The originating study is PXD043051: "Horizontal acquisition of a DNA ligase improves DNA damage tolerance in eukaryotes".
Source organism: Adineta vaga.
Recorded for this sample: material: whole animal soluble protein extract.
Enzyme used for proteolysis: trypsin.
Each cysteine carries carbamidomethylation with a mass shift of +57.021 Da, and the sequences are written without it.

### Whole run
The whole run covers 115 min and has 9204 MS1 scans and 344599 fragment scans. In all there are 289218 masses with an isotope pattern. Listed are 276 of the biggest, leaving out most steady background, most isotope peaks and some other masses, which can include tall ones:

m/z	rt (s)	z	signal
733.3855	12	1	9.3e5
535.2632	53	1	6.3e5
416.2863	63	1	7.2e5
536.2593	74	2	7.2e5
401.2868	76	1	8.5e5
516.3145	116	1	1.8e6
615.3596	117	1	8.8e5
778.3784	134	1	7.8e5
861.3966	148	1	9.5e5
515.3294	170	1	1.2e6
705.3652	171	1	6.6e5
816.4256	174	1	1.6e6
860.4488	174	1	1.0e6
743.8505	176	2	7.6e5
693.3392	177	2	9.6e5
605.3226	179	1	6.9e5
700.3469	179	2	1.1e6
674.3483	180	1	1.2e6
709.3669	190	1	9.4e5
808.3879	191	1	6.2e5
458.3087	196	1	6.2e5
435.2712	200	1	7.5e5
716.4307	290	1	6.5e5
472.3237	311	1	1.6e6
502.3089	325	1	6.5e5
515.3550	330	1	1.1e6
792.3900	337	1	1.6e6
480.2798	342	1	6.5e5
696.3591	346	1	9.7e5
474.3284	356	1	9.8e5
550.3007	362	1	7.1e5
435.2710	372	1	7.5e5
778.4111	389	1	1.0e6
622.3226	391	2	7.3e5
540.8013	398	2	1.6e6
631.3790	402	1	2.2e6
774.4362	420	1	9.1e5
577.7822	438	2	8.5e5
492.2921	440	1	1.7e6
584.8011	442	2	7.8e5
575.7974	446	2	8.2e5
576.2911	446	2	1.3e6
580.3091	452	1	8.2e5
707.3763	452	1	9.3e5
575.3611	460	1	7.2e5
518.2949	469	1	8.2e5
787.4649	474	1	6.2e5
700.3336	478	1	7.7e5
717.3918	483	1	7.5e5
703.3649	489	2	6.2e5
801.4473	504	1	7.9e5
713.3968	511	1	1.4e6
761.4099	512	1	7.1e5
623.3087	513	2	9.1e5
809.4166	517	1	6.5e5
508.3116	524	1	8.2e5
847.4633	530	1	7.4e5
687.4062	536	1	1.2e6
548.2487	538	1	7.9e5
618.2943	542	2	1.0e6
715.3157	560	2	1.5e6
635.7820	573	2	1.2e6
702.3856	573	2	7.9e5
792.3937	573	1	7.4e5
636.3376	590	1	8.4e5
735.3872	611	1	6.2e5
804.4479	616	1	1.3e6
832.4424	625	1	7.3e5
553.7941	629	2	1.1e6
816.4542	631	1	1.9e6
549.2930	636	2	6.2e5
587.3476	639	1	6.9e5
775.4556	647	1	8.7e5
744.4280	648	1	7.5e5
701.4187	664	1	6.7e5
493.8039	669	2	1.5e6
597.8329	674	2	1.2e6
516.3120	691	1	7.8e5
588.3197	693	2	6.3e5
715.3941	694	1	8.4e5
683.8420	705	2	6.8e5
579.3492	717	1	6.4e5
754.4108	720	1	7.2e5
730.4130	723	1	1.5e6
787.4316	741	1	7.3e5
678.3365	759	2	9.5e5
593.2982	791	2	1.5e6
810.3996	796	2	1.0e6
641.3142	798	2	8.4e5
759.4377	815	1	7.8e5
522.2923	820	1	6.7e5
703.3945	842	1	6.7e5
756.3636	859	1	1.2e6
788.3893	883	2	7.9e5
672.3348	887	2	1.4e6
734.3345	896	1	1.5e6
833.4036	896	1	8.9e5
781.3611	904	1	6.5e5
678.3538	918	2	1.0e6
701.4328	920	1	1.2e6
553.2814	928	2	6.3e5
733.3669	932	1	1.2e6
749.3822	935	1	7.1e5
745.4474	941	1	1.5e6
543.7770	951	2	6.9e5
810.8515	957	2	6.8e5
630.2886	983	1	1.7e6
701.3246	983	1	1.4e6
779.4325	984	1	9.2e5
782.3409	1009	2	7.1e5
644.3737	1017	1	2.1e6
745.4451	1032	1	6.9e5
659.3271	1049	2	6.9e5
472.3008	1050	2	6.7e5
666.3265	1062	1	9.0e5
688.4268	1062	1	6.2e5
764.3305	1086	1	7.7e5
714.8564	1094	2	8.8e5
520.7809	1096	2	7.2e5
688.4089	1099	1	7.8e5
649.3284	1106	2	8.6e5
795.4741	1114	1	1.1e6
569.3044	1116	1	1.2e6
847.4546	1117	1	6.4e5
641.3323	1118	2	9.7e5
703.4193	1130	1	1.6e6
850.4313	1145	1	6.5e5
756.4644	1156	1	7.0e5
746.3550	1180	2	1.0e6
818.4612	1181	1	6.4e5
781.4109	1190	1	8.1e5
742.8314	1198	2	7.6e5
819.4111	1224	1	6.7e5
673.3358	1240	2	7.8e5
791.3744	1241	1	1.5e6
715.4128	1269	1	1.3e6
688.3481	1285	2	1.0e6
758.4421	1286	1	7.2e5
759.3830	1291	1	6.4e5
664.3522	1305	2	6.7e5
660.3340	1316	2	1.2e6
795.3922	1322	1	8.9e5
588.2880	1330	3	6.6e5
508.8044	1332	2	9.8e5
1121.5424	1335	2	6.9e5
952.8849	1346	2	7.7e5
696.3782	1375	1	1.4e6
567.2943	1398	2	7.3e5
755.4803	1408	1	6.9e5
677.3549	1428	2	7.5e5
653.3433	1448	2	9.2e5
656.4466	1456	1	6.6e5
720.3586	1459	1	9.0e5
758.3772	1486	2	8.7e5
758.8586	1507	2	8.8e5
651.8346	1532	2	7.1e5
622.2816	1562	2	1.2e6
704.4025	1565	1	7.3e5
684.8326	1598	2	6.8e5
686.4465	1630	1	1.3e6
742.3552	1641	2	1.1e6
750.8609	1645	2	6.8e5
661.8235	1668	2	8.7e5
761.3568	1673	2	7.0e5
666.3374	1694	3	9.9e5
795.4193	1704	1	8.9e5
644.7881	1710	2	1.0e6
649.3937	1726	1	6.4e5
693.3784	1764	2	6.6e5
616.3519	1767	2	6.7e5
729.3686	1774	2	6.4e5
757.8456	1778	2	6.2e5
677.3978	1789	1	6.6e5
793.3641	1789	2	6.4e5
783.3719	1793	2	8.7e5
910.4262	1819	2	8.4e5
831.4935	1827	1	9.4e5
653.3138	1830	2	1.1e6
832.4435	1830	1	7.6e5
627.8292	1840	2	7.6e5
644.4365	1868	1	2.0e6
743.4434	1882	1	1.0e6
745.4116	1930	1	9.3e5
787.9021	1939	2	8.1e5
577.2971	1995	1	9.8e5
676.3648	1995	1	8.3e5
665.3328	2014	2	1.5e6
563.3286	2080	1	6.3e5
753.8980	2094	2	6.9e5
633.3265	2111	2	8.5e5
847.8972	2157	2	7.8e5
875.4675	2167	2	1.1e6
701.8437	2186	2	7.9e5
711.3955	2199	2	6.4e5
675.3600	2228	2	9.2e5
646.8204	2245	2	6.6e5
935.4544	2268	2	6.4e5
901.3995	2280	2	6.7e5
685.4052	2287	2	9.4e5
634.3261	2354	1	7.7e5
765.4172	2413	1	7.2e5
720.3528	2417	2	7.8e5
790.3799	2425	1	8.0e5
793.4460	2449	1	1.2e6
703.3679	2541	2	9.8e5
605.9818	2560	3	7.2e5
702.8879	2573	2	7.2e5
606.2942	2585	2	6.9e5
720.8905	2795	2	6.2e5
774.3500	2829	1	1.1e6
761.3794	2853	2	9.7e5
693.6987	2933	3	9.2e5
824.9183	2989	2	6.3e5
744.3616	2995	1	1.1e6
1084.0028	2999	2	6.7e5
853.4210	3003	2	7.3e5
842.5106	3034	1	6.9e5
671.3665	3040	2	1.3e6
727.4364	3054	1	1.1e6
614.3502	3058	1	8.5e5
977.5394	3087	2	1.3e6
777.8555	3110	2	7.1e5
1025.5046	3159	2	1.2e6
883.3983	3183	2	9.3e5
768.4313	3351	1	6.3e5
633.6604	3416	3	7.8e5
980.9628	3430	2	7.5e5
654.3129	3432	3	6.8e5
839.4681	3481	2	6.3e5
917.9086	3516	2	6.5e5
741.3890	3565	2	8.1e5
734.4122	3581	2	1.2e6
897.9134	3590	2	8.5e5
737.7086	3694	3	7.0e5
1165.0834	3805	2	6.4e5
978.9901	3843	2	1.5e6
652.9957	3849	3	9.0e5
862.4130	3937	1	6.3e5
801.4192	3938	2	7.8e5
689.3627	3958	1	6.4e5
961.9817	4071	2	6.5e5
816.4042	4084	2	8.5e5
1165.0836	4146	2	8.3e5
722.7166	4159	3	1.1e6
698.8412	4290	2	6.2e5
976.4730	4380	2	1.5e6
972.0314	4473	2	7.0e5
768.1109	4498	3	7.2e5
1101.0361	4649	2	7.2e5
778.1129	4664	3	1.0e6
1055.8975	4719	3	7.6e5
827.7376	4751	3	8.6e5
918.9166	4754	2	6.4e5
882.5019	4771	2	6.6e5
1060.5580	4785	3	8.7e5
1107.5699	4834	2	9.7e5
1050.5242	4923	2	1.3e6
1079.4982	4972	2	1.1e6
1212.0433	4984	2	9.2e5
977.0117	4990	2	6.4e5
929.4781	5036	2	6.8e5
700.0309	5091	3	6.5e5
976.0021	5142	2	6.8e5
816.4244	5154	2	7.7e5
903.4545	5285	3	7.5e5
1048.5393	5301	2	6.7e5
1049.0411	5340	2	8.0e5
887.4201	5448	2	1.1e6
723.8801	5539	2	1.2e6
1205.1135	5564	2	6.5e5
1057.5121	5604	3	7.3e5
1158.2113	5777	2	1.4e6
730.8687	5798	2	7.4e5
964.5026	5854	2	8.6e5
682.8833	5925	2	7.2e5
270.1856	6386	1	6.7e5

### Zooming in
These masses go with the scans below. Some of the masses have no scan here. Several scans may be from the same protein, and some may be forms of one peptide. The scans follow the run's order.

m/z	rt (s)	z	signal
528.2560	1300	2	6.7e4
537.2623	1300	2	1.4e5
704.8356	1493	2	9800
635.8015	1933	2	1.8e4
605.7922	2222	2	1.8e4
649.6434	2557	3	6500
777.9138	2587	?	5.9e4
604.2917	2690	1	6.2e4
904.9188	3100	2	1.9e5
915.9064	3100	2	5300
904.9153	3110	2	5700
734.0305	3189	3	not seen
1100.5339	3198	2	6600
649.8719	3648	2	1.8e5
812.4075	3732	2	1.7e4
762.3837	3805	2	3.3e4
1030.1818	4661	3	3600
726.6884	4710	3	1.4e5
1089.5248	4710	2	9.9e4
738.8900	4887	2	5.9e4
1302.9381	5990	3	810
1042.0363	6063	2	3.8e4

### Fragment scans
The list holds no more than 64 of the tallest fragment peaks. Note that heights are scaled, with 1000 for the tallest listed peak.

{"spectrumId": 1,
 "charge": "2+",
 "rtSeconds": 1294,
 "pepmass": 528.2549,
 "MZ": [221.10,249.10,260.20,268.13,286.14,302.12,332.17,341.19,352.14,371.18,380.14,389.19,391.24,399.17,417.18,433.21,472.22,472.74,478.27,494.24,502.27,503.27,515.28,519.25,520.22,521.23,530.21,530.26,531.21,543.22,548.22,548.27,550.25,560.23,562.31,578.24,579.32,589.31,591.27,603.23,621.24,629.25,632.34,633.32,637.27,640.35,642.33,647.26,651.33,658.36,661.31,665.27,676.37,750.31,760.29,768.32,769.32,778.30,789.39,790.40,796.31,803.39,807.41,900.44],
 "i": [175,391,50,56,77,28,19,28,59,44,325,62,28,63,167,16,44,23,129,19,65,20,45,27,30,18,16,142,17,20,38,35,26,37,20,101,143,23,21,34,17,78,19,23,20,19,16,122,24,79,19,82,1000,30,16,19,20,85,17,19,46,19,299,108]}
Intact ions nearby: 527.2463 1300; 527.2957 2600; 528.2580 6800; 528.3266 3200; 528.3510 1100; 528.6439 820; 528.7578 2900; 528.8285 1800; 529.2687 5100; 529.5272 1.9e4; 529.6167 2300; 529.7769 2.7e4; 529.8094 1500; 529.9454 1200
Call: (-18.01)-EHMPTAM(+15.99)LK (prob. 85%); or (-18.01)-EHMP(+15.99)TAMLK (prob. 5%)
The site of the modification is ambiguous.
Ion assignments (first sequence):
221.10 a2
249.10 b2
260.20 y2
332.17 int. AM(+15.99)L
352.14 a3
380.14 b3
417.18 int. PTAM(+15.99)
433.21 int. TAM(+15.99)L
472.74 y8^2+
478.27 y4
519.25 precursor-18^2+
530.26 int. PTAM(+15.99)L
550.25 a5
560.23 b5-18
578.24 b5
579.32 y5
658.36 y6-18
676.37 y6
768.32 a7
778.30 b7-18
796.31 b7
807.41 y7

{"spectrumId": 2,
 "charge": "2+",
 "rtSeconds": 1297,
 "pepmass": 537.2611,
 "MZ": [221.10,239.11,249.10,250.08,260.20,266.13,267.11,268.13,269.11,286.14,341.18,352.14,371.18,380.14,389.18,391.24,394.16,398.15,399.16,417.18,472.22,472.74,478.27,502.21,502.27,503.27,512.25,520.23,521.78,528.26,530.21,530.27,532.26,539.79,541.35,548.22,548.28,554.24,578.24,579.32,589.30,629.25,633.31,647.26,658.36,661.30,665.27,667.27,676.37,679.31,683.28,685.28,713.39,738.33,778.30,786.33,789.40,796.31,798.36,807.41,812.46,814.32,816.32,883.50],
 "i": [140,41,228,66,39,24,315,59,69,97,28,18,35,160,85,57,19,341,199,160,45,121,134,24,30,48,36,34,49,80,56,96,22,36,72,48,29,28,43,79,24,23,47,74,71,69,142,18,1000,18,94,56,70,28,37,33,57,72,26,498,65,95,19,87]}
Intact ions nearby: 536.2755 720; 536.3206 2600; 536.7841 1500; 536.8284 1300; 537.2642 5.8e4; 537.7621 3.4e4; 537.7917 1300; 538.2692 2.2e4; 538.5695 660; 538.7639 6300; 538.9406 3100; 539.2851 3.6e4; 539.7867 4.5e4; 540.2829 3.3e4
Compared with scan 1, the neutral mass is about 18.01 Da heavier. Shared peaks include that scan's y2, y4, y5, y6, y7 and y8^2+. Shifted by that mass: scan 1's b2 to 267.11, b3 to 398.15, b7 to 814.32.
Call: EHMPTAM(+15.99)LK (prob. 99%)
Ion assignments:
239.11 a2
249.10 b2-18
260.20 y2
267.11 b2
269.11 int. HM
380.14 b3-18
398.15 b3
417.18 int. PTAM(+15.99)
472.74 y8^2+
478.27 y4
528.26 precursor-18^2+
530.27 int. PTAM(+15.99)L
578.24 b5-18
579.32 y5
658.36 y6-18
676.37 y6
786.33 a7
789.40 y7-18
796.31 b7-18
807.41 y7
814.32 b7

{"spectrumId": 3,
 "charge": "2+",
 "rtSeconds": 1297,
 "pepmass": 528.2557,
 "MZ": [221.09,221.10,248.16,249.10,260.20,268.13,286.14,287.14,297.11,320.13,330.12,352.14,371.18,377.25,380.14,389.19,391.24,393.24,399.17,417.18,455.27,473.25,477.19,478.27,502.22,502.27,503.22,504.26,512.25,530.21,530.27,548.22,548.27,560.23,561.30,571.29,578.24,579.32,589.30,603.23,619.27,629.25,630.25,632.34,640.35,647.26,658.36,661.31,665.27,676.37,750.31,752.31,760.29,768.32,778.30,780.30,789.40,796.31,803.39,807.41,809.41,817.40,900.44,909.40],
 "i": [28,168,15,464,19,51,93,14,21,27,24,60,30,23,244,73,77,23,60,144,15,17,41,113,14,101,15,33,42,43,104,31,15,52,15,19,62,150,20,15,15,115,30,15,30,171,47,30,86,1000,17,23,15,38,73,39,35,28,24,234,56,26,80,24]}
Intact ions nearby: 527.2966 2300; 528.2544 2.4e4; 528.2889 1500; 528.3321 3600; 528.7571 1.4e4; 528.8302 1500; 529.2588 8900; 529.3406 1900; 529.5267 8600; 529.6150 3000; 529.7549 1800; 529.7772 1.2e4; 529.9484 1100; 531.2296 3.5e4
Same precursor as scan 1 and at about the same time. Shared peaks include scan 1's b3, b5, b7, y2, y4, y5, y6 and y7.
Call: (-18.01)-EHMPTAM(+15.99)LK (prob. 75%)
Ion assignments:
221.10 a2
249.10 b2
260.20 y2
320.13 int. TAM(+15.99)
352.14 a3
380.14 b3
417.18 int. PTAM(+15.99)
477.19 b4
478.27 y4
530.27 int. PTAM(+15.99)L
560.23 b5-18
561.30 y5-18
578.24 b5
579.32 y5
658.36 y6-18
676.37 y6
768.32 a7
778.30 b7-18
789.40 y7-18
796.31 b7
807.41 y7
909.40 b8

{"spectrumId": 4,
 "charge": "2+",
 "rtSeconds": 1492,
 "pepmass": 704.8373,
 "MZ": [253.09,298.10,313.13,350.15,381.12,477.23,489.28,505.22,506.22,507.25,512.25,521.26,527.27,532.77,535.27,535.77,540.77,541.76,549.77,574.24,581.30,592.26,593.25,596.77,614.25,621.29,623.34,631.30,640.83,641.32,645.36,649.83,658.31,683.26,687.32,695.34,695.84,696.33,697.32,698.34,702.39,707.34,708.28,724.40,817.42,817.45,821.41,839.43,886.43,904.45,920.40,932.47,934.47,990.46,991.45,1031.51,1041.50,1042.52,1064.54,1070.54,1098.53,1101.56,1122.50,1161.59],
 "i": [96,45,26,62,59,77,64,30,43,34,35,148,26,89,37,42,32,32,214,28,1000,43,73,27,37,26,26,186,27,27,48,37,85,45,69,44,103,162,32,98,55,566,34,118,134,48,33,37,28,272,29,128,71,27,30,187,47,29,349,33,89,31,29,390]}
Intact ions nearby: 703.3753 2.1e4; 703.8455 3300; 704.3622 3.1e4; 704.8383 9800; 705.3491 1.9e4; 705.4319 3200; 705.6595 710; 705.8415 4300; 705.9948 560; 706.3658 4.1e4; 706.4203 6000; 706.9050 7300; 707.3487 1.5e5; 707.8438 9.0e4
Call: YFGHSDNVTNVR (prob. 98%)
Ion assignments:
350.15 b3-18
477.23 a4
489.28 y4
505.22 b4
512.25 y9-18^2+
521.26 y9^2+
540.77 y10-18^2+
549.77 y10^2+
574.24 b5-18
592.26 b5
695.84 precursor-18^2+
696.33 precursor-17^2+
702.39 y6
817.42 y7
886.43 y8-18
904.45 y8
920.40 b8
1041.50 y9
1098.53 y10

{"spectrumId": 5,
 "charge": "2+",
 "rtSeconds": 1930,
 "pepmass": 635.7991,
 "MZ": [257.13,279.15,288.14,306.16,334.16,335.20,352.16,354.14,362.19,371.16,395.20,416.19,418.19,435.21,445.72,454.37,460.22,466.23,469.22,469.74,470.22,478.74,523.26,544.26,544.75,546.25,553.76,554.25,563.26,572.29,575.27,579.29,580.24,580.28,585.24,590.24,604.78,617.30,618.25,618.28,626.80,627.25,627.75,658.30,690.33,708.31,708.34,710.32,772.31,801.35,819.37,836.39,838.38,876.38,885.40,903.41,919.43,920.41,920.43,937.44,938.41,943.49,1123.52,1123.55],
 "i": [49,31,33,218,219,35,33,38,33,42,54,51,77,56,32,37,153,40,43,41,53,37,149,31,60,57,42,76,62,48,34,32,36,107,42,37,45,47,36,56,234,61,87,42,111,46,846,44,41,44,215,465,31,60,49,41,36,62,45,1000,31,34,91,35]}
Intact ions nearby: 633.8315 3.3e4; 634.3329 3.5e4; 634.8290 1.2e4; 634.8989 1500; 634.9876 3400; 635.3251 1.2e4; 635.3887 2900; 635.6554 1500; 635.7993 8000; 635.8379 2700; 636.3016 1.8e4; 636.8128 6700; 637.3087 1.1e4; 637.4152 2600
Call: FWTQAGGGMTSK (prob. 99%)
Ion assignments:
257.13 int. QAG
306.16 a2
334.16 b2
416.19 int. WTQ
435.21 b3
460.22 y10-18^2+
466.23 y4
469.22 y10^2+
523.26 y5
553.76 y11-17^2+
563.26 b4
580.28 y6
626.80 precursor-18^2+
690.33 y8-18
708.34 y8
819.37 y9-17
836.39 y9
919.43 y10-18
920.41 y10-17
937.44 y10
1123.52 y11

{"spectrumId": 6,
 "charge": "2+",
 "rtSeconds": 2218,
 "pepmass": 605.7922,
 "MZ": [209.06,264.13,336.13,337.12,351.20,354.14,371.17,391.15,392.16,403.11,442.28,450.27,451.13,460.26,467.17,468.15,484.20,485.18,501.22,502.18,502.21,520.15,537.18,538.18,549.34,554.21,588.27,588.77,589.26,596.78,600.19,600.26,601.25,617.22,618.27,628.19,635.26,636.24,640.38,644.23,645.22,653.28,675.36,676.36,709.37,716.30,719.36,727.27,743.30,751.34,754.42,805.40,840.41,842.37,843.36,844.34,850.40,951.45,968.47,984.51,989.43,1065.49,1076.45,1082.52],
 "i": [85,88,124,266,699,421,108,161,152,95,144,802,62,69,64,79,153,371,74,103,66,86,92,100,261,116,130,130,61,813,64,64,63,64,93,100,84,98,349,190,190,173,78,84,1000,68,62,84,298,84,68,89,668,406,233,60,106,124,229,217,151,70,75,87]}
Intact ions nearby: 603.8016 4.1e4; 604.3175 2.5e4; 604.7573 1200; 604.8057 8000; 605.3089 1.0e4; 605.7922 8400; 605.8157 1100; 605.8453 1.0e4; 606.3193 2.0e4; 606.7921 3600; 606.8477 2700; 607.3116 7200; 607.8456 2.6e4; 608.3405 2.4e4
Call: QNQMCVVFGK (prob. 99%)
Ion assignments:
351.20 y3
354.14 b3-17
371.17 b3
391.15 int. MCV
450.27 y4
484.20 b4-18
485.18 b4-17
502.21 b4
549.34 y5
596.78 precursor-18^2+
644.23 b5-18
645.22 b5-17
709.37 y6
743.30 b6-18
840.41 y7
842.37 b7-18
843.36 b7-17
951.45 y8-17
968.47 y8
989.43 b8-18
1065.49 y9-17
1082.52 y9

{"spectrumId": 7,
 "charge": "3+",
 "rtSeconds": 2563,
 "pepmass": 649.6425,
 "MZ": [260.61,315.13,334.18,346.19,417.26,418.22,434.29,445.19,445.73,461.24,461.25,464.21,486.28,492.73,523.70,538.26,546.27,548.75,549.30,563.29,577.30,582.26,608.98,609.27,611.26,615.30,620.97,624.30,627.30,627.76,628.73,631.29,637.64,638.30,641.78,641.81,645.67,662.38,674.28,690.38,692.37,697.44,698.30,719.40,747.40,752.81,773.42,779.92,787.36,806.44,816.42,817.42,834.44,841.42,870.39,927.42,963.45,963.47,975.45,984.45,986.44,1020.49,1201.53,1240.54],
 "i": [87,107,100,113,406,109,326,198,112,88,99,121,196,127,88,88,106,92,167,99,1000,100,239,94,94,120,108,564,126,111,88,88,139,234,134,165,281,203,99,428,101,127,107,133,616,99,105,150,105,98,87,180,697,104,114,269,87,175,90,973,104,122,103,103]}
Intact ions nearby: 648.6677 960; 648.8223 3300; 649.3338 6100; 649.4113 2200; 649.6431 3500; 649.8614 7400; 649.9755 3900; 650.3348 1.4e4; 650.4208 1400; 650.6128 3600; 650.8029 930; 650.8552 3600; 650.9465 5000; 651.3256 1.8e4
Call: RFLCLGSEGGT(-18.01)YYQGEK (prob. 90%)
Ion assignments:
315.13 int. QGE
417.26 b3
461.24 y4
464.21 y8^2+
492.73 y9^2+
549.30 a4
577.30 b4
624.30 y5
662.38 a5
690.38 b5
747.40 b6
787.36 y6
806.44 a7
816.42 b7-18
817.42 b7-17
834.44 b7
870.39 y7
927.42 y8
963.47 b8
984.45 y9
1020.49 b9

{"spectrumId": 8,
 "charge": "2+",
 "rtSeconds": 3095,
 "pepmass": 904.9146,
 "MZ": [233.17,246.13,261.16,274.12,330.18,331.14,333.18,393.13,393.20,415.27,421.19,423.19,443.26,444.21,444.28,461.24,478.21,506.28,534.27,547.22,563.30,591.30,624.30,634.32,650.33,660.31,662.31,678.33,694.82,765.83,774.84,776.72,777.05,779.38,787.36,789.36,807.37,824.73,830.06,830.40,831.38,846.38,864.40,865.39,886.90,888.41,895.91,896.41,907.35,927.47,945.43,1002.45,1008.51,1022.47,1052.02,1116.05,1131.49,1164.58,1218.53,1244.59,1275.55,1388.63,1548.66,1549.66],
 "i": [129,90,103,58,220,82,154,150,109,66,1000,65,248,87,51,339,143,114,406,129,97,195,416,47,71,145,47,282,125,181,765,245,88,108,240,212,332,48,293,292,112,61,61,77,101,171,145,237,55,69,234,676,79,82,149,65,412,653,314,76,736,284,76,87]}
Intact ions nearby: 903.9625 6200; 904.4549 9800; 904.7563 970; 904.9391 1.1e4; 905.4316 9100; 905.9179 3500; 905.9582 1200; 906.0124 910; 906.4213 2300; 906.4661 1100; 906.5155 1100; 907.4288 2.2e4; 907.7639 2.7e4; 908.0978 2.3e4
Against scan 7, the neutral mass is about 138.09 Da lighter. The peaks in common include that scan's y4, y5 and y6.
Call: FLCLGSEGGTYYQGEK (prob. 99%)
Ion assignments:
233.17 a2
246.13 int. LC-28
261.16 b2
274.12 int. LC
331.14 int. CLG
333.18 y3
393.20 a3
421.19 b3
444.21 y4-17
461.24 y4
506.28 a4
534.27 b4
563.30 a5
591.30 b5
624.30 y5
650.33 a6
678.33 b6
694.82 y13^2+
765.83 y14-18^2+
774.84 y14^2+
779.38 a7
787.36 y6
789.36 b7-18
807.37 b7
831.38 y15^2+
846.38 b8-18
864.40 b8
888.41 y7
895.91 precursor-18^2+
896.41 precursor-18^2+ isotope
945.43 y8
1002.45 y9
1022.47 b10
1131.49 y10
1218.53 y11
1275.55 y12
1388.63 y13
1548.66 y14
1549.66 y14 isotope

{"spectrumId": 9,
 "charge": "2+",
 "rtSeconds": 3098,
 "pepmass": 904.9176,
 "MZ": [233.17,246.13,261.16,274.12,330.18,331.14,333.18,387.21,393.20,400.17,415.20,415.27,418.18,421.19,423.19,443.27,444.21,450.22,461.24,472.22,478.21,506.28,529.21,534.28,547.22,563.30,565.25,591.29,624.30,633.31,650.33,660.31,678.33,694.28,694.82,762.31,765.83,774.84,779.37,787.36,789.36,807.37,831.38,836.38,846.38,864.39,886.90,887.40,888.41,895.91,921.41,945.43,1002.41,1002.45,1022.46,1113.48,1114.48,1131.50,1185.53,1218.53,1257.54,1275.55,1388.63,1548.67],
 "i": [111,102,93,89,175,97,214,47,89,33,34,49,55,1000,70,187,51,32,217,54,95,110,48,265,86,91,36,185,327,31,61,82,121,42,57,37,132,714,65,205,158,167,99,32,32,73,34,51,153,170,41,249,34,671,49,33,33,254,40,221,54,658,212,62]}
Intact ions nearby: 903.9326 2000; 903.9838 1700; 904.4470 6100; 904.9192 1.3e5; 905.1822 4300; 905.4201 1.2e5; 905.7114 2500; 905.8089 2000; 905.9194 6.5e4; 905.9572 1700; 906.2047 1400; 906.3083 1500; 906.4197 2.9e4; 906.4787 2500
Same precursor as scan 8 and at about the same time. Shared peaks include that scan's y10, y11, y12, y13, y13^2+, y14, y14^2+ and y15^2+.
Call: FLCLGSEGGTYYQGEK (prob. 99%)
Ion assignments:
233.17 a2
246.13 int. LC-28
261.16 b2
274.12 int. LC
331.14 int. CLG
333.18 y3
387.21 int. LCL
393.20 a3
418.18 int. CLGS
421.19 b3
444.21 y4-17
461.24 y4
506.28 a4
534.28 b4
563.30 a5
591.29 b5
624.30 y5
650.33 a6
660.31 b6-18
678.33 b6
694.82 y13^2+
765.83 y14-18^2+
774.84 y14^2+
779.37 a7
787.36 y6
789.36 b7-18
807.37 b7
831.38 y15^2+
846.38 b8-18
864.39 b8
888.41 y7
895.91 precursor-18^2+
921.41 b9
945.43 y8
1002.45 y9
1022.46 b10
1113.48 y10-18
1114.48 y10-17
1131.50 y10
1185.53 b11
1218.53 y11
1257.54 y12-18
1275.55 y12
1388.63 y13
1548.67 y14

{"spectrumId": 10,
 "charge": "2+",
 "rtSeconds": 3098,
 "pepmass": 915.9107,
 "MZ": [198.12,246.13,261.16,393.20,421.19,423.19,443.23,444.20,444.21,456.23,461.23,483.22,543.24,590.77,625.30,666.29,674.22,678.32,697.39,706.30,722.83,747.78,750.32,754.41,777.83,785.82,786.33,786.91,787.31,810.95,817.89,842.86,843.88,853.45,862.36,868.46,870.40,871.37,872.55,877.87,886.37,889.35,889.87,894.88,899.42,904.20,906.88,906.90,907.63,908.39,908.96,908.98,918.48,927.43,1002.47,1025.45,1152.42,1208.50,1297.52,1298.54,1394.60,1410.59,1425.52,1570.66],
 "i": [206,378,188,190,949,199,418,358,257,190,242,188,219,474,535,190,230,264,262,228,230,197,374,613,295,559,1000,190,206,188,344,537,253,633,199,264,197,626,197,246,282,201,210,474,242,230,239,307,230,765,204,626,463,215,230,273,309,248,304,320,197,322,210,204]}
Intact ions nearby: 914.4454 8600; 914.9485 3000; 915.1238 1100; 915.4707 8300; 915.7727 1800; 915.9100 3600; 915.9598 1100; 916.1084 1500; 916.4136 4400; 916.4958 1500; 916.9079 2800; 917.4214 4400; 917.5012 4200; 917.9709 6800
Call: FLCLGSEGGTYYQGEK with a sodium ion in place of a proton (+21.982 Da) (unlocalised) (prob. 40%)
Ion assignments:
261.16 b2
393.20 a3
421.19 b3
443.23 y4-18
444.21 y4-17
461.23 y4
678.32 b6
785.82 y14^2+
870.40 y7-18
871.37 y7-17
886.37 b8
906.90 precursor-18^2+
927.43 y8-18
1002.47 y9
1297.52 y12
1410.59 y13
1570.66 y14

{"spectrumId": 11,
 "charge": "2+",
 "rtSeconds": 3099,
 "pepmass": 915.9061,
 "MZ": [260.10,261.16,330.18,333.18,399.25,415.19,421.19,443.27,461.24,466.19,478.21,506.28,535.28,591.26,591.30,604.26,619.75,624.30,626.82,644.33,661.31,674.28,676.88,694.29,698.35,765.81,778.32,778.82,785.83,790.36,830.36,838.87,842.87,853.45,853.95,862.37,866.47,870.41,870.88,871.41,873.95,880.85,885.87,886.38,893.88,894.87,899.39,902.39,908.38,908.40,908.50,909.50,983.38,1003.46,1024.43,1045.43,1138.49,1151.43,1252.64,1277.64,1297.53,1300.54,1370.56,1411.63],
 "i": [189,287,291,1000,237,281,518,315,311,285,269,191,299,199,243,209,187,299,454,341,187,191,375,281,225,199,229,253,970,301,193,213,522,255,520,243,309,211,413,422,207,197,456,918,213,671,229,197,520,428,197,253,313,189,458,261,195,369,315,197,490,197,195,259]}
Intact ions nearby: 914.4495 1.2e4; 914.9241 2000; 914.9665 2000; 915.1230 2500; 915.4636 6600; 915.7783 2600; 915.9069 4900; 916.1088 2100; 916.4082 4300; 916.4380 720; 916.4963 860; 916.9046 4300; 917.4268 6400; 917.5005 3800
Compared with scan 9, the neutral mass is about 21.98 Da heavier. Recurring here: scan 9's b2, b3, b5, y3, y4 and y5. Shifted by that mass, divided by the ion's charge: that scan's b8 to 886.38, y12 to 1297.53, y14^2+ to 785.83.
Call: FLCLGSEGGTYYQGEK and a sodium ion in place of a proton (+21.982 Da), position not fixed by the fragments (prob. 90%)
Ion assignments:
261.16 b2
333.18 y3
421.19 b3
461.24 y4
591.30 b5
624.30 y5
785.83 y14^2+
870.41 y7-18
886.38 b8
1297.53 y12
1370.56 b12

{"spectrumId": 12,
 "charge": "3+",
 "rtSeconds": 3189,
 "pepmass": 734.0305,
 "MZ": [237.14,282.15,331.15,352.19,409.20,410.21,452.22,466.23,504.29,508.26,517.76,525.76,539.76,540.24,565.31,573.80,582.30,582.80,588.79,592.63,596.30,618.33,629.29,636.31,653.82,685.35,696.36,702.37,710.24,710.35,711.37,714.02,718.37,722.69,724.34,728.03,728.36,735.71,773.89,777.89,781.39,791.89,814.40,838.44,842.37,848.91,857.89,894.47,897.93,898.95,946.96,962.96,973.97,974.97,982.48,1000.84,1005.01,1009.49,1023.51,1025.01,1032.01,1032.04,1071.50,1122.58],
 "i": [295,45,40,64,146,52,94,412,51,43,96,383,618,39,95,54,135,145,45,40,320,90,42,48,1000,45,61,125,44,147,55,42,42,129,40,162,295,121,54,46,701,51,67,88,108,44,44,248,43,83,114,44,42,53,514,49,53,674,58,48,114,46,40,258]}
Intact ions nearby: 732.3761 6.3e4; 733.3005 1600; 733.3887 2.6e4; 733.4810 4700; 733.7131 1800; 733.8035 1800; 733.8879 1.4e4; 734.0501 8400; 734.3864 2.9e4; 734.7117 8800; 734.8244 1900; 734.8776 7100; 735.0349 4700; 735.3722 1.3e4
Call: unidentified

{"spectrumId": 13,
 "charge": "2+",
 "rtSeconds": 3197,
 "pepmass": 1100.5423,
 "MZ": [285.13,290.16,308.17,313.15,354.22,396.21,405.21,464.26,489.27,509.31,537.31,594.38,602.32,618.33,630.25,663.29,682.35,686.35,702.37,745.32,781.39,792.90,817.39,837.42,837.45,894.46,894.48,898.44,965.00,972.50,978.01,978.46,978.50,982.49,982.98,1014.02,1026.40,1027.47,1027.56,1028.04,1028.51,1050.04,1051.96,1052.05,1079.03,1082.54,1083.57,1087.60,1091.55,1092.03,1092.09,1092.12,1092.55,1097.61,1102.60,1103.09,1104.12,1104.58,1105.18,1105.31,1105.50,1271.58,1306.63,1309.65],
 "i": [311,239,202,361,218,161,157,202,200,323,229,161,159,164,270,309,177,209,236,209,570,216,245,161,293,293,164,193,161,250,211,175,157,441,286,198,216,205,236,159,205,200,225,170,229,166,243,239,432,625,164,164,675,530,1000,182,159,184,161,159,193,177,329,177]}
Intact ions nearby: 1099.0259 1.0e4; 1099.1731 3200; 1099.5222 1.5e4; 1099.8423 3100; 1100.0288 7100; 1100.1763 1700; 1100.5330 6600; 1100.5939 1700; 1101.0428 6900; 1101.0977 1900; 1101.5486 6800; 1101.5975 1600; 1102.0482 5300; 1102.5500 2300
Call: no peptide assigned

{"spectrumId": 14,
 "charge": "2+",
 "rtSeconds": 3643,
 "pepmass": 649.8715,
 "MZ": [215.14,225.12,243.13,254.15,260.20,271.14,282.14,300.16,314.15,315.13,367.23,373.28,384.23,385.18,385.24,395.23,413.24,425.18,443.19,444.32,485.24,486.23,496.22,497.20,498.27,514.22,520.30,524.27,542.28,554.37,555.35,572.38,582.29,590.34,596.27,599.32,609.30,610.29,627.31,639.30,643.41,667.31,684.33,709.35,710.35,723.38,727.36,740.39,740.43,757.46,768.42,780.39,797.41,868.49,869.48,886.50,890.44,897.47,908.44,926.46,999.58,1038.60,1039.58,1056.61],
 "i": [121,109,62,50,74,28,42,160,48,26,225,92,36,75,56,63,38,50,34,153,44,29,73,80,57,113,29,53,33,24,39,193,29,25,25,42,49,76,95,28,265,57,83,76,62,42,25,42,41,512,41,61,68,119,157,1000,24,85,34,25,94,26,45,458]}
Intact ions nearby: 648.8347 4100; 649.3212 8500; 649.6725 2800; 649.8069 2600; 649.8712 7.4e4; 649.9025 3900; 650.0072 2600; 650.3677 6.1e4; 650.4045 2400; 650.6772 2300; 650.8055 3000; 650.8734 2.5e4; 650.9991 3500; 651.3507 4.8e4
Call: ELGIENAQAILK (prob. 99%)
Ion assignments:
215.14 a2
225.12 b2-18
243.13 b2
260.20 y2
271.14 int. AQA
282.14 b3-18
300.16 b3
314.15 int. NAQ
315.13 int. ENA
373.28 y3
384.23 int. AQAI
385.18 int. NAQA
385.24 a4
395.23 b4-18
413.24 b4
443.19 int. ENAQ
444.32 y4
520.30 y10-17^2+
524.27 b5-18
542.28 b5
555.35 y5-17
572.38 y5
639.30 b6-17
643.41 y6
709.35 b7-18
727.36 b7
740.43 y7-17
757.46 y7
868.49 y8-18
869.48 y8-17
886.50 y8
908.44 b9-18
926.46 b9
999.58 y9
1038.60 y10-18
1039.58 y10-17
1056.61 y10

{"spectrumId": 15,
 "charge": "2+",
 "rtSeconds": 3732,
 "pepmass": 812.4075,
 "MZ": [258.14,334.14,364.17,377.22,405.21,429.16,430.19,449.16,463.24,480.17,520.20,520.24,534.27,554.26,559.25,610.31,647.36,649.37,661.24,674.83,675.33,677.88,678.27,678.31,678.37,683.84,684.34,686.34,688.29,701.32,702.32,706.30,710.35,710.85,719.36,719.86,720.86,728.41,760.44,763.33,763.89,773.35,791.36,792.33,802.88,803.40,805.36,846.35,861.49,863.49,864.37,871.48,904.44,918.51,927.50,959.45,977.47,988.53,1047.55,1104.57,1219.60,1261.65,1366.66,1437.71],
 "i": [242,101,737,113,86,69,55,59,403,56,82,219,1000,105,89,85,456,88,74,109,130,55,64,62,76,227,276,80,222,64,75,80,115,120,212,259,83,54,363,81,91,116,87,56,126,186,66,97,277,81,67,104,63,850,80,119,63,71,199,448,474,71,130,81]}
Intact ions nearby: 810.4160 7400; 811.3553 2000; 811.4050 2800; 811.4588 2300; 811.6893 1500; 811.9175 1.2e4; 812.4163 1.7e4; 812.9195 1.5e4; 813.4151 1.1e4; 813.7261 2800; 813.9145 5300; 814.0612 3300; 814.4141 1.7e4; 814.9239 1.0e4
Call: SVAFDSEGALIAVGCK (prob. 99%)
Ion assignments:
258.14 b3
334.14 int. AFD
364.17 y3
377.22 a4
405.21 b4
463.24 y4
520.24 b5
534.27 y5
610.31 y12^2+
647.36 y6
674.83 y13-18^2+
675.33 y13-17^2+
683.84 y13^2+
684.34 y13^2+ isotope
710.35 y14-18^2+
710.85 y14-17^2+
719.36 y14^2+
719.86 y14^2+ isotope
760.44 y7
803.40 precursor-18^2+
846.35 b9-18
864.37 b9
871.48 y9-17
959.45 b10-18
977.47 b10
1104.57 y11
1219.60 y12
1366.66 y13
1437.71 y14

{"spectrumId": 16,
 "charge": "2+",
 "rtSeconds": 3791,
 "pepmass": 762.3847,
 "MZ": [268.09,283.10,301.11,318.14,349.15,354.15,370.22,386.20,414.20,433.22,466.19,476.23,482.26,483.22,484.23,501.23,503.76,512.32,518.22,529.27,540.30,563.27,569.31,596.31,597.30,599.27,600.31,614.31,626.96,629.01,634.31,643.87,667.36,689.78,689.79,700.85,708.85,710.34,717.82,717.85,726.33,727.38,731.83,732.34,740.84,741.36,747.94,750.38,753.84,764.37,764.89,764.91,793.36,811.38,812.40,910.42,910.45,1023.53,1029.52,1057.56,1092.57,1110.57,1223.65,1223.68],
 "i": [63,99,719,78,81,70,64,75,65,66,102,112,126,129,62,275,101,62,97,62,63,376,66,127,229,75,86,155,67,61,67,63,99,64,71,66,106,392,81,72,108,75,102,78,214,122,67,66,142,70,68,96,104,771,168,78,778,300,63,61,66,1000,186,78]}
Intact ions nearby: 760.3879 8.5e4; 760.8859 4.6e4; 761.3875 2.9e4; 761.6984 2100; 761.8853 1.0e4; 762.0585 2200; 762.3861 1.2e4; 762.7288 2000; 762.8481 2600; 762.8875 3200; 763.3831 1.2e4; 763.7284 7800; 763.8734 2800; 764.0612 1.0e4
Call: DGQISLVTFSSEP(+15.99)K (prob. 70%)
Ion assignments:
283.10 b3-18
301.11 b3
386.20 a4
414.20 b4
476.23 y4
483.22 b5-18
501.23 b5
503.76 y9-17^2+
563.27 y5
596.31 b6-18
614.31 b6
667.36 y12-18^2+
710.34 y6
793.36 y7-18
811.38 y7
910.45 y8
1023.53 y9
1092.57 y10-18
1110.57 y10
1223.65 y11

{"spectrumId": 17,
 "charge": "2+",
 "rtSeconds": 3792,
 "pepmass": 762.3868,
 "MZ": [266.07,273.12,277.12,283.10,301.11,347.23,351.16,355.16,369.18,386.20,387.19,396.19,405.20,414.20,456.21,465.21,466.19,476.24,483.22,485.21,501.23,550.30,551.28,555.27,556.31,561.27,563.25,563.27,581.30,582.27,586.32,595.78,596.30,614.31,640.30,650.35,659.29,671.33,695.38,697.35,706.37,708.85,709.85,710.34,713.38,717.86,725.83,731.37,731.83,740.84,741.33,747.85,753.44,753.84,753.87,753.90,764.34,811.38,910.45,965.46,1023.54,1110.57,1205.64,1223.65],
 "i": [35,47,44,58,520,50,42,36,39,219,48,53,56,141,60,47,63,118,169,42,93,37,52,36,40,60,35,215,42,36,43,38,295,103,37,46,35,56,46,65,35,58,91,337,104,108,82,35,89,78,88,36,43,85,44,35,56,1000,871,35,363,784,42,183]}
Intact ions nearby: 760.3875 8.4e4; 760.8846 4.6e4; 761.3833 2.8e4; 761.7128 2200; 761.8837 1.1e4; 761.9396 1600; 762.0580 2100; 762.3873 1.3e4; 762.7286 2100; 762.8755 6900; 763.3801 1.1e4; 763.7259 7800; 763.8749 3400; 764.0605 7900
Call: DGQISLVTFSSEP(+15.99)K (prob. 70%)
Ion assignments:
273.12 a3
283.10 b3-18
301.11 b3
386.20 a4
396.19 b4-18
414.20 b4
476.24 y4
483.22 b5-18
501.23 b5
563.27 y5
586.32 a6
596.30 b6-18
614.31 b6
695.38 b7-18
710.34 y6
713.38 b7
753.87 precursor-17^2+
811.38 y7
910.45 y8
1023.54 y9
1110.57 y10
1205.64 y11-18
1223.65 y11

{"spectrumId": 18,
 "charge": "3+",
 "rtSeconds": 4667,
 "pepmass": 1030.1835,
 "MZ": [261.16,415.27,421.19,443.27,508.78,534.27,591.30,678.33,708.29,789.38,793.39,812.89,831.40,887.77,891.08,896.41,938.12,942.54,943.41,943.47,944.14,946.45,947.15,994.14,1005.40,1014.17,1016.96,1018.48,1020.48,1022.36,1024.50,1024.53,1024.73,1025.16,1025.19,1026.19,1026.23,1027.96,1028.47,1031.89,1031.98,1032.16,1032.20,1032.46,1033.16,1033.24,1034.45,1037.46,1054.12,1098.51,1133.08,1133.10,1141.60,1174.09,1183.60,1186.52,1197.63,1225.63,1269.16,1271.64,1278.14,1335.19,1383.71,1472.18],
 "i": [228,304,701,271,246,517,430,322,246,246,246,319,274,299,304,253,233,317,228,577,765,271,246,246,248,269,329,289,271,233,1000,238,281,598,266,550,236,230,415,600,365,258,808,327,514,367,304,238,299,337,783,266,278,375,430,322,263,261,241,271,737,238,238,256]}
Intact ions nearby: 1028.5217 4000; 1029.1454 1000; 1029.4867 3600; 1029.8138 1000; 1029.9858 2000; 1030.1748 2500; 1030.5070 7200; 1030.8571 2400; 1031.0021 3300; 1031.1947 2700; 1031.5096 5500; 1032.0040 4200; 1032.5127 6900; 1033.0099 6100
Against scan 9, this peptide measures about 1279.71 Da heavier. Recurring here: that scan's b2, b3, b4, b5 and b6.
Call: FLCLGSEGGTYYQGEKELGIENAQAILK (prob. 90%)
Ion assignments:
261.16 b2
421.19 b3
534.27 b4
591.30 b5
678.33 b6
943.47 y26^3+
1016.96 b18^2+
1024.50 precursor-17^3+
1133.08 y21-17^2+
1141.60 y21^2+
1278.14 y24^2+

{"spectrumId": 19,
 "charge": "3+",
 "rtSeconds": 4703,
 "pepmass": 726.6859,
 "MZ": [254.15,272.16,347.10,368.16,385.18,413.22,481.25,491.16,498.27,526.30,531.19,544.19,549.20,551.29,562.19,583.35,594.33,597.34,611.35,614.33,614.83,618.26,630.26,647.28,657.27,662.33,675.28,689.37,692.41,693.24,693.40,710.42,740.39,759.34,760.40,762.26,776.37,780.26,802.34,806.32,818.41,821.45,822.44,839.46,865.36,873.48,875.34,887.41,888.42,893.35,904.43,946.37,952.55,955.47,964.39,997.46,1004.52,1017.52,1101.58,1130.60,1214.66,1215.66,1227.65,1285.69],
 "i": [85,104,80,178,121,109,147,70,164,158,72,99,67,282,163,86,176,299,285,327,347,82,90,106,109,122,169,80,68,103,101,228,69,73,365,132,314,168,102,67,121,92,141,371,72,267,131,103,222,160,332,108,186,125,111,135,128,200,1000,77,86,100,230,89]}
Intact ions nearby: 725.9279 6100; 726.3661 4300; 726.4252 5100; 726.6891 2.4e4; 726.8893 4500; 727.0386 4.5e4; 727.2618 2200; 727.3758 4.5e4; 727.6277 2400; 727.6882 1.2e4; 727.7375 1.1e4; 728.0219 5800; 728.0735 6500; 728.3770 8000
Call: AISMGGTDCALPMLYALEHK (prob. 99%)
Ion assignments:
254.15 b3-18
272.16 b3
347.10 int. DCA
413.22 y3
526.30 y4
551.29 y9^2+
597.34 y5
689.37 int. PMLYAL
760.40 y6
865.36 a9
873.48 y7
875.34 b9-18
888.42 y16^2+
893.35 b9
946.37 b10-18
964.39 b10
997.46 y18^2+
1004.52 y8
1101.58 y9
1214.66 y10
1215.66 y10 isotope
1285.69 y11

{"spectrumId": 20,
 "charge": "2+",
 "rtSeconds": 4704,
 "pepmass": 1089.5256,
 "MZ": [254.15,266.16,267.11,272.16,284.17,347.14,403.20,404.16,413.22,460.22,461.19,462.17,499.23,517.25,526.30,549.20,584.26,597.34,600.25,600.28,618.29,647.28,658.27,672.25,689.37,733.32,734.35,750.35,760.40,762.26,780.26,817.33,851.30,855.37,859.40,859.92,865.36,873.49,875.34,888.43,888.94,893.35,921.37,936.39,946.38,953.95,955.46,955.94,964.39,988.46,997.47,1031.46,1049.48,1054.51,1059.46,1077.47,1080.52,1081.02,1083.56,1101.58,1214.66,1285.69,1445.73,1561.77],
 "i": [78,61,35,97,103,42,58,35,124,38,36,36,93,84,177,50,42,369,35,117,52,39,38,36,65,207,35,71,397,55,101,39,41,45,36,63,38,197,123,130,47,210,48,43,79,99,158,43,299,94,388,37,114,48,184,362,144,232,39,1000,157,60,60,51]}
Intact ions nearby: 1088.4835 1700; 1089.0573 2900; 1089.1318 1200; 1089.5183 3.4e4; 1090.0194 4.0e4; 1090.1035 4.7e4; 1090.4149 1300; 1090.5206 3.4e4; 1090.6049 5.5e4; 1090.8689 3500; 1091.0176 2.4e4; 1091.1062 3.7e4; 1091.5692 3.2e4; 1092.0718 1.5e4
Same neutral mass as scan 19, at another charge and at about the same time. Recurring here: that scan's y5, y6, y7, y9, y10, y11, y16^2+ and y18^2+.
Call: AISMGGTDCALPMLYALEHK (prob. 99%)
Ion assignments:
254.15 b3-18
266.16 y2-18
267.11 int. EH
272.16 b3
284.17 y2
347.14 int. MGGT
403.20 b4
413.22 y3
460.22 b5
499.23 b6-18
517.25 b6
526.30 y4
597.34 y5
600.28 b7-18
618.29 b7
689.37 int. PMLYAL
733.32 b8
760.40 y6
859.92 y15^2+
865.36 a9
873.49 y7
875.34 b9-18
888.43 y16^2+
893.35 b9
936.39 a10
946.38 b10-18
953.95 y17^2+
964.39 b10
988.46 y18-18^2+
997.47 y18^2+
1049.48 a11
1059.46 b11-18
1077.47 b11
1080.52 precursor-18^2+
1081.02 precursor-17^2+
1083.56 y9-18
1101.58 y9
1214.66 y10
1285.69 y11
1445.73 y12

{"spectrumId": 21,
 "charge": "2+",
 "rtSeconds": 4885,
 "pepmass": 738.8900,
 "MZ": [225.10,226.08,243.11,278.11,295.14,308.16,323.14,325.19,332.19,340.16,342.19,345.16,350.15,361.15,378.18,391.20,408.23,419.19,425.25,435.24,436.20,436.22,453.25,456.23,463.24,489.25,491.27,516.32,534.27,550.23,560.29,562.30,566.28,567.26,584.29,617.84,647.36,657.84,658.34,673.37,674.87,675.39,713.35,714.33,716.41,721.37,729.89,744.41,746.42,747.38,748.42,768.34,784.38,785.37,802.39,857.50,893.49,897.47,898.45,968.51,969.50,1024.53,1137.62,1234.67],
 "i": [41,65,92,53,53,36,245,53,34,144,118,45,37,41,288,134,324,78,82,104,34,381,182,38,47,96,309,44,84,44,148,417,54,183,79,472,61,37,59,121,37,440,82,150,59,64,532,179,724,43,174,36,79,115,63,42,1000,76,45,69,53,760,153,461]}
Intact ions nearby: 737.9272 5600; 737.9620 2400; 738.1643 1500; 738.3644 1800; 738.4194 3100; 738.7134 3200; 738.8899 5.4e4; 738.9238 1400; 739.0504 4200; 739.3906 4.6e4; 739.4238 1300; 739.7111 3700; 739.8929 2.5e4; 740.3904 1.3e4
Call: QNPIMFALALCAK (prob. 99%)
Ion assignments:
225.10 b2-18
226.08 b2-17
243.11 b2
323.14 b3-17
325.19 int. NPI
332.19 int. FAL
340.16 b3
342.19 int. PIM
345.16 int. ALC
350.15 int. MFA
361.15 y3-17
378.18 y3
425.25 a4
435.24 b4-18
436.22 b4-17
453.25 b4
456.23 int. NPIM
463.24 int. IMFA
489.25 int. PIMF
491.27 y4
560.29 int. PIMFA
562.30 y5
566.28 b5-18
567.26 b5-17
584.29 b5
617.84 y11^2+
673.37 int. PIMFAL
674.87 y12^2+
675.39 y6
713.35 b6-18
714.33 b6-17
729.89 precursor-18^2+
746.42 y7
784.38 b7-18
785.37 b7-17
802.39 b7
893.49 y8
897.47 b8-18
898.45 b8-17
968.51 b9-18
969.50 b9-17
1024.53 y9
1137.62 y10
1234.67 y11

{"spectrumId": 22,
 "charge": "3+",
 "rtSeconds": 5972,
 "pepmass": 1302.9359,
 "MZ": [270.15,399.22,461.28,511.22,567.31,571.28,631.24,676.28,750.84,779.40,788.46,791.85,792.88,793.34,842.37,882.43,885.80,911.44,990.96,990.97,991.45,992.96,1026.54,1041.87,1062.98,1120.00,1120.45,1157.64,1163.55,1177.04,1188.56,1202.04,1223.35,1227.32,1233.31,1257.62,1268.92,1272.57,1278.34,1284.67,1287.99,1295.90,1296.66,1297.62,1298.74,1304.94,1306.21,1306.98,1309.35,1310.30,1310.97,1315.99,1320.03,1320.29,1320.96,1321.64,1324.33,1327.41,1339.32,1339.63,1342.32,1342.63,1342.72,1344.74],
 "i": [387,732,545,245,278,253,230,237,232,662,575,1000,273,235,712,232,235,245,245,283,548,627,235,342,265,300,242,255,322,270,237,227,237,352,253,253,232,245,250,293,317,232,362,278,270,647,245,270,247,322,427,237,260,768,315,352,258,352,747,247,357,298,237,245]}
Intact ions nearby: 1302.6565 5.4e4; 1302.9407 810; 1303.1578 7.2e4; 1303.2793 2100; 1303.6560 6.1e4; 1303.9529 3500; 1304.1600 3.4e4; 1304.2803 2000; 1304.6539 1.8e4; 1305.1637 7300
Call: YLLALDVSGSMSCGTINGSPSITPAIGSCAM(+15.99)CMVTLR (prob. 55%)
Ion assignments:
461.28 b4
779.40 y6
788.46 b7
842.37 y15^2+
990.97 y18^2+
1062.98 y20^2+
1120.00 y21^2+

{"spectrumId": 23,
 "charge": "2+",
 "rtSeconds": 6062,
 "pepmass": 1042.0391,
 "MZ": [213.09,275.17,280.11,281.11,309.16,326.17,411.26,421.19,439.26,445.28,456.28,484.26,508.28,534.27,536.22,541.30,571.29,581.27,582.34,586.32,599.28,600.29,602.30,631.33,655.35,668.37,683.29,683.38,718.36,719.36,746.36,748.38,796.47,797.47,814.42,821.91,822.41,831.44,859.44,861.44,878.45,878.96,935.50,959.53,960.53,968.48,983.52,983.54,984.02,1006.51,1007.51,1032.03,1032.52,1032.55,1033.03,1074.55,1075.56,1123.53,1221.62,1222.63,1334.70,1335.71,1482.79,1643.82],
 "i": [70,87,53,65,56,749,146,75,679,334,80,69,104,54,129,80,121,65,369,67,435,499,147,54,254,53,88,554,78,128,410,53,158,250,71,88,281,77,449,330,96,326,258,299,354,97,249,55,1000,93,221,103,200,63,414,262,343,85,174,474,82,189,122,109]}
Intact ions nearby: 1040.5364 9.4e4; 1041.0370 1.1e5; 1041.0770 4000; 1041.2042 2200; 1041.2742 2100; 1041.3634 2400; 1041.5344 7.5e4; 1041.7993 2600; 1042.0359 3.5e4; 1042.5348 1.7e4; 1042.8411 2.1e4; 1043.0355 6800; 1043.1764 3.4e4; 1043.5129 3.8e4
Call: DPLLCFLFDYITHGLEK picked at isotope +2 (prob. 90%)
Ion assignments:
213.09 b2
326.17 b3
421.19 int. LCF
439.26 b4
484.26 int. PLLC
571.29 a5
581.27 b5-18
599.28 b5
600.29 b5 isotope
668.37 y11^2+
718.36 a6
719.36 a6 isotope
746.36 b6
797.47 y7
821.91 y13^2+
822.41 y13^2+ isotope
859.44 b7
878.45 y14^2+
878.96 y14^2+ isotope
960.53 y8
983.52 y16^2+
984.02 y16^2+ isotope
1006.51 b8
1007.51 b8 isotope
1032.03 precursor-18^2+
1032.52 precursor-17^2+
1033.03 precursor-17^2+ isotope
1075.56 y9
1222.63 y10
1335.71 y11
1482.79 y12

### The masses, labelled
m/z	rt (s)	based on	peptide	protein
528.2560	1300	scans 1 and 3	(-18.01)-EHMPTAM(+15.99)LK (site uncertain)	a variant or close relative of TROVE domain-containing protein (A0A814VK62)
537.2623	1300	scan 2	EHMPTAM(+15.99)LK	a variant or close relative of TROVE domain-containing protein (A0A814VK62)
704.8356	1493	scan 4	YFGHSDNVTNVR	Echinoderm microtubule-associated protein-like 6 (A0A813PZR7)
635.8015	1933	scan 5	FWTQAGGGMTSK	Echinoderm microtubule-associated protein-like 6 (A0A813PZR7)
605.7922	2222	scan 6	QNQMCVVFGK	Echinoderm microtubule-associated protein-like 6 (A0A813PZR7)
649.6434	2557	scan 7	RFLCLGSEGGT(-18.01)YYQGEK	TROVE domain-containing protein (A0A814VK62)
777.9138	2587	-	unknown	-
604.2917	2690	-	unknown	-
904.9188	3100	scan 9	FLCLGSEGGTYYQGEK	TROVE domain-containing protein (A0A814VK62)
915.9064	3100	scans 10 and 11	FLCLGSEGGTYYQGEK + a sodium ion in place of a proton (+21.982 Da) (site open)	TROVE domain-containing protein (A0A814VK62)
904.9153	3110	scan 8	FLCLGSEGGTYYQGEK	TROVE domain-containing protein (A0A814VK62)
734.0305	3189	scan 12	unknown	-
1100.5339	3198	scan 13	unknown	-
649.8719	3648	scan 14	ELGIENAQAILK	TROVE domain-containing protein (A0A814VK62)
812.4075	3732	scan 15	SVAFDSEGALIAVGCK	Echinoderm microtubule-associated protein-like 6 (A0A813PZR7)
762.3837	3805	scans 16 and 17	DGQISLVTFSSEP(+15.99)K (uncertain)	Echinoderm microtubule-associated protein-like 6 (A0A813PZR7), if the peptide is right
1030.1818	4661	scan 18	FLCLGSEGGTYYQGEKELGIENAQAILK	TROVE domain-containing protein (A0A814VK62)
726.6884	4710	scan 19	AISMGGTDCALPMLYALEHK	a variant or close relative of TROVE domain-containing protein (A0A814VK62)
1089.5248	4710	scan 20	AISMGGTDCALPMLYALEHK	a variant or close relative of TROVE domain-containing protein (A0A814VK62)
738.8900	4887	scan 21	QNPIMFALALCAK	TROVE domain-containing protein (A0A814VK62)
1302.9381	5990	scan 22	YLLALDVSGSMSCGTINGSPSITPAIGSCAM(+15.99)CMVTLR (uncertain)	a variant or close relative of TROVE domain-containing protein (A0A814VK62), if the peptide is right
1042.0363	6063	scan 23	DPLLCFLFDYITHGLEK picked at isotope +2	a variant or close relative of TROVE domain-containing protein (A0A814VK62)

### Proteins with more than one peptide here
- Scans 1, 2, 7, 8, 9, 11, 14, 18, 19, 20, 21 and 23: 8 peptides of TROVE domain-containing protein (OKA104_LOCUS18860, A0A814VK62, Adineta steineri) or of its close relatives. Scans 3, 10 and 22 may belong here too.
- Scans 4, 5, 6 and 15: 4 peptides of Echinoderm microtubule-associated protein-like 6 (OKA104_LOCUS5321, A0A813PZR7, Adineta steineri). These scans cover residues 912-923, 937-946, 1893-1908 and 2086-2097 of its 2130 residues. Scans 16 and 17 may belong here too.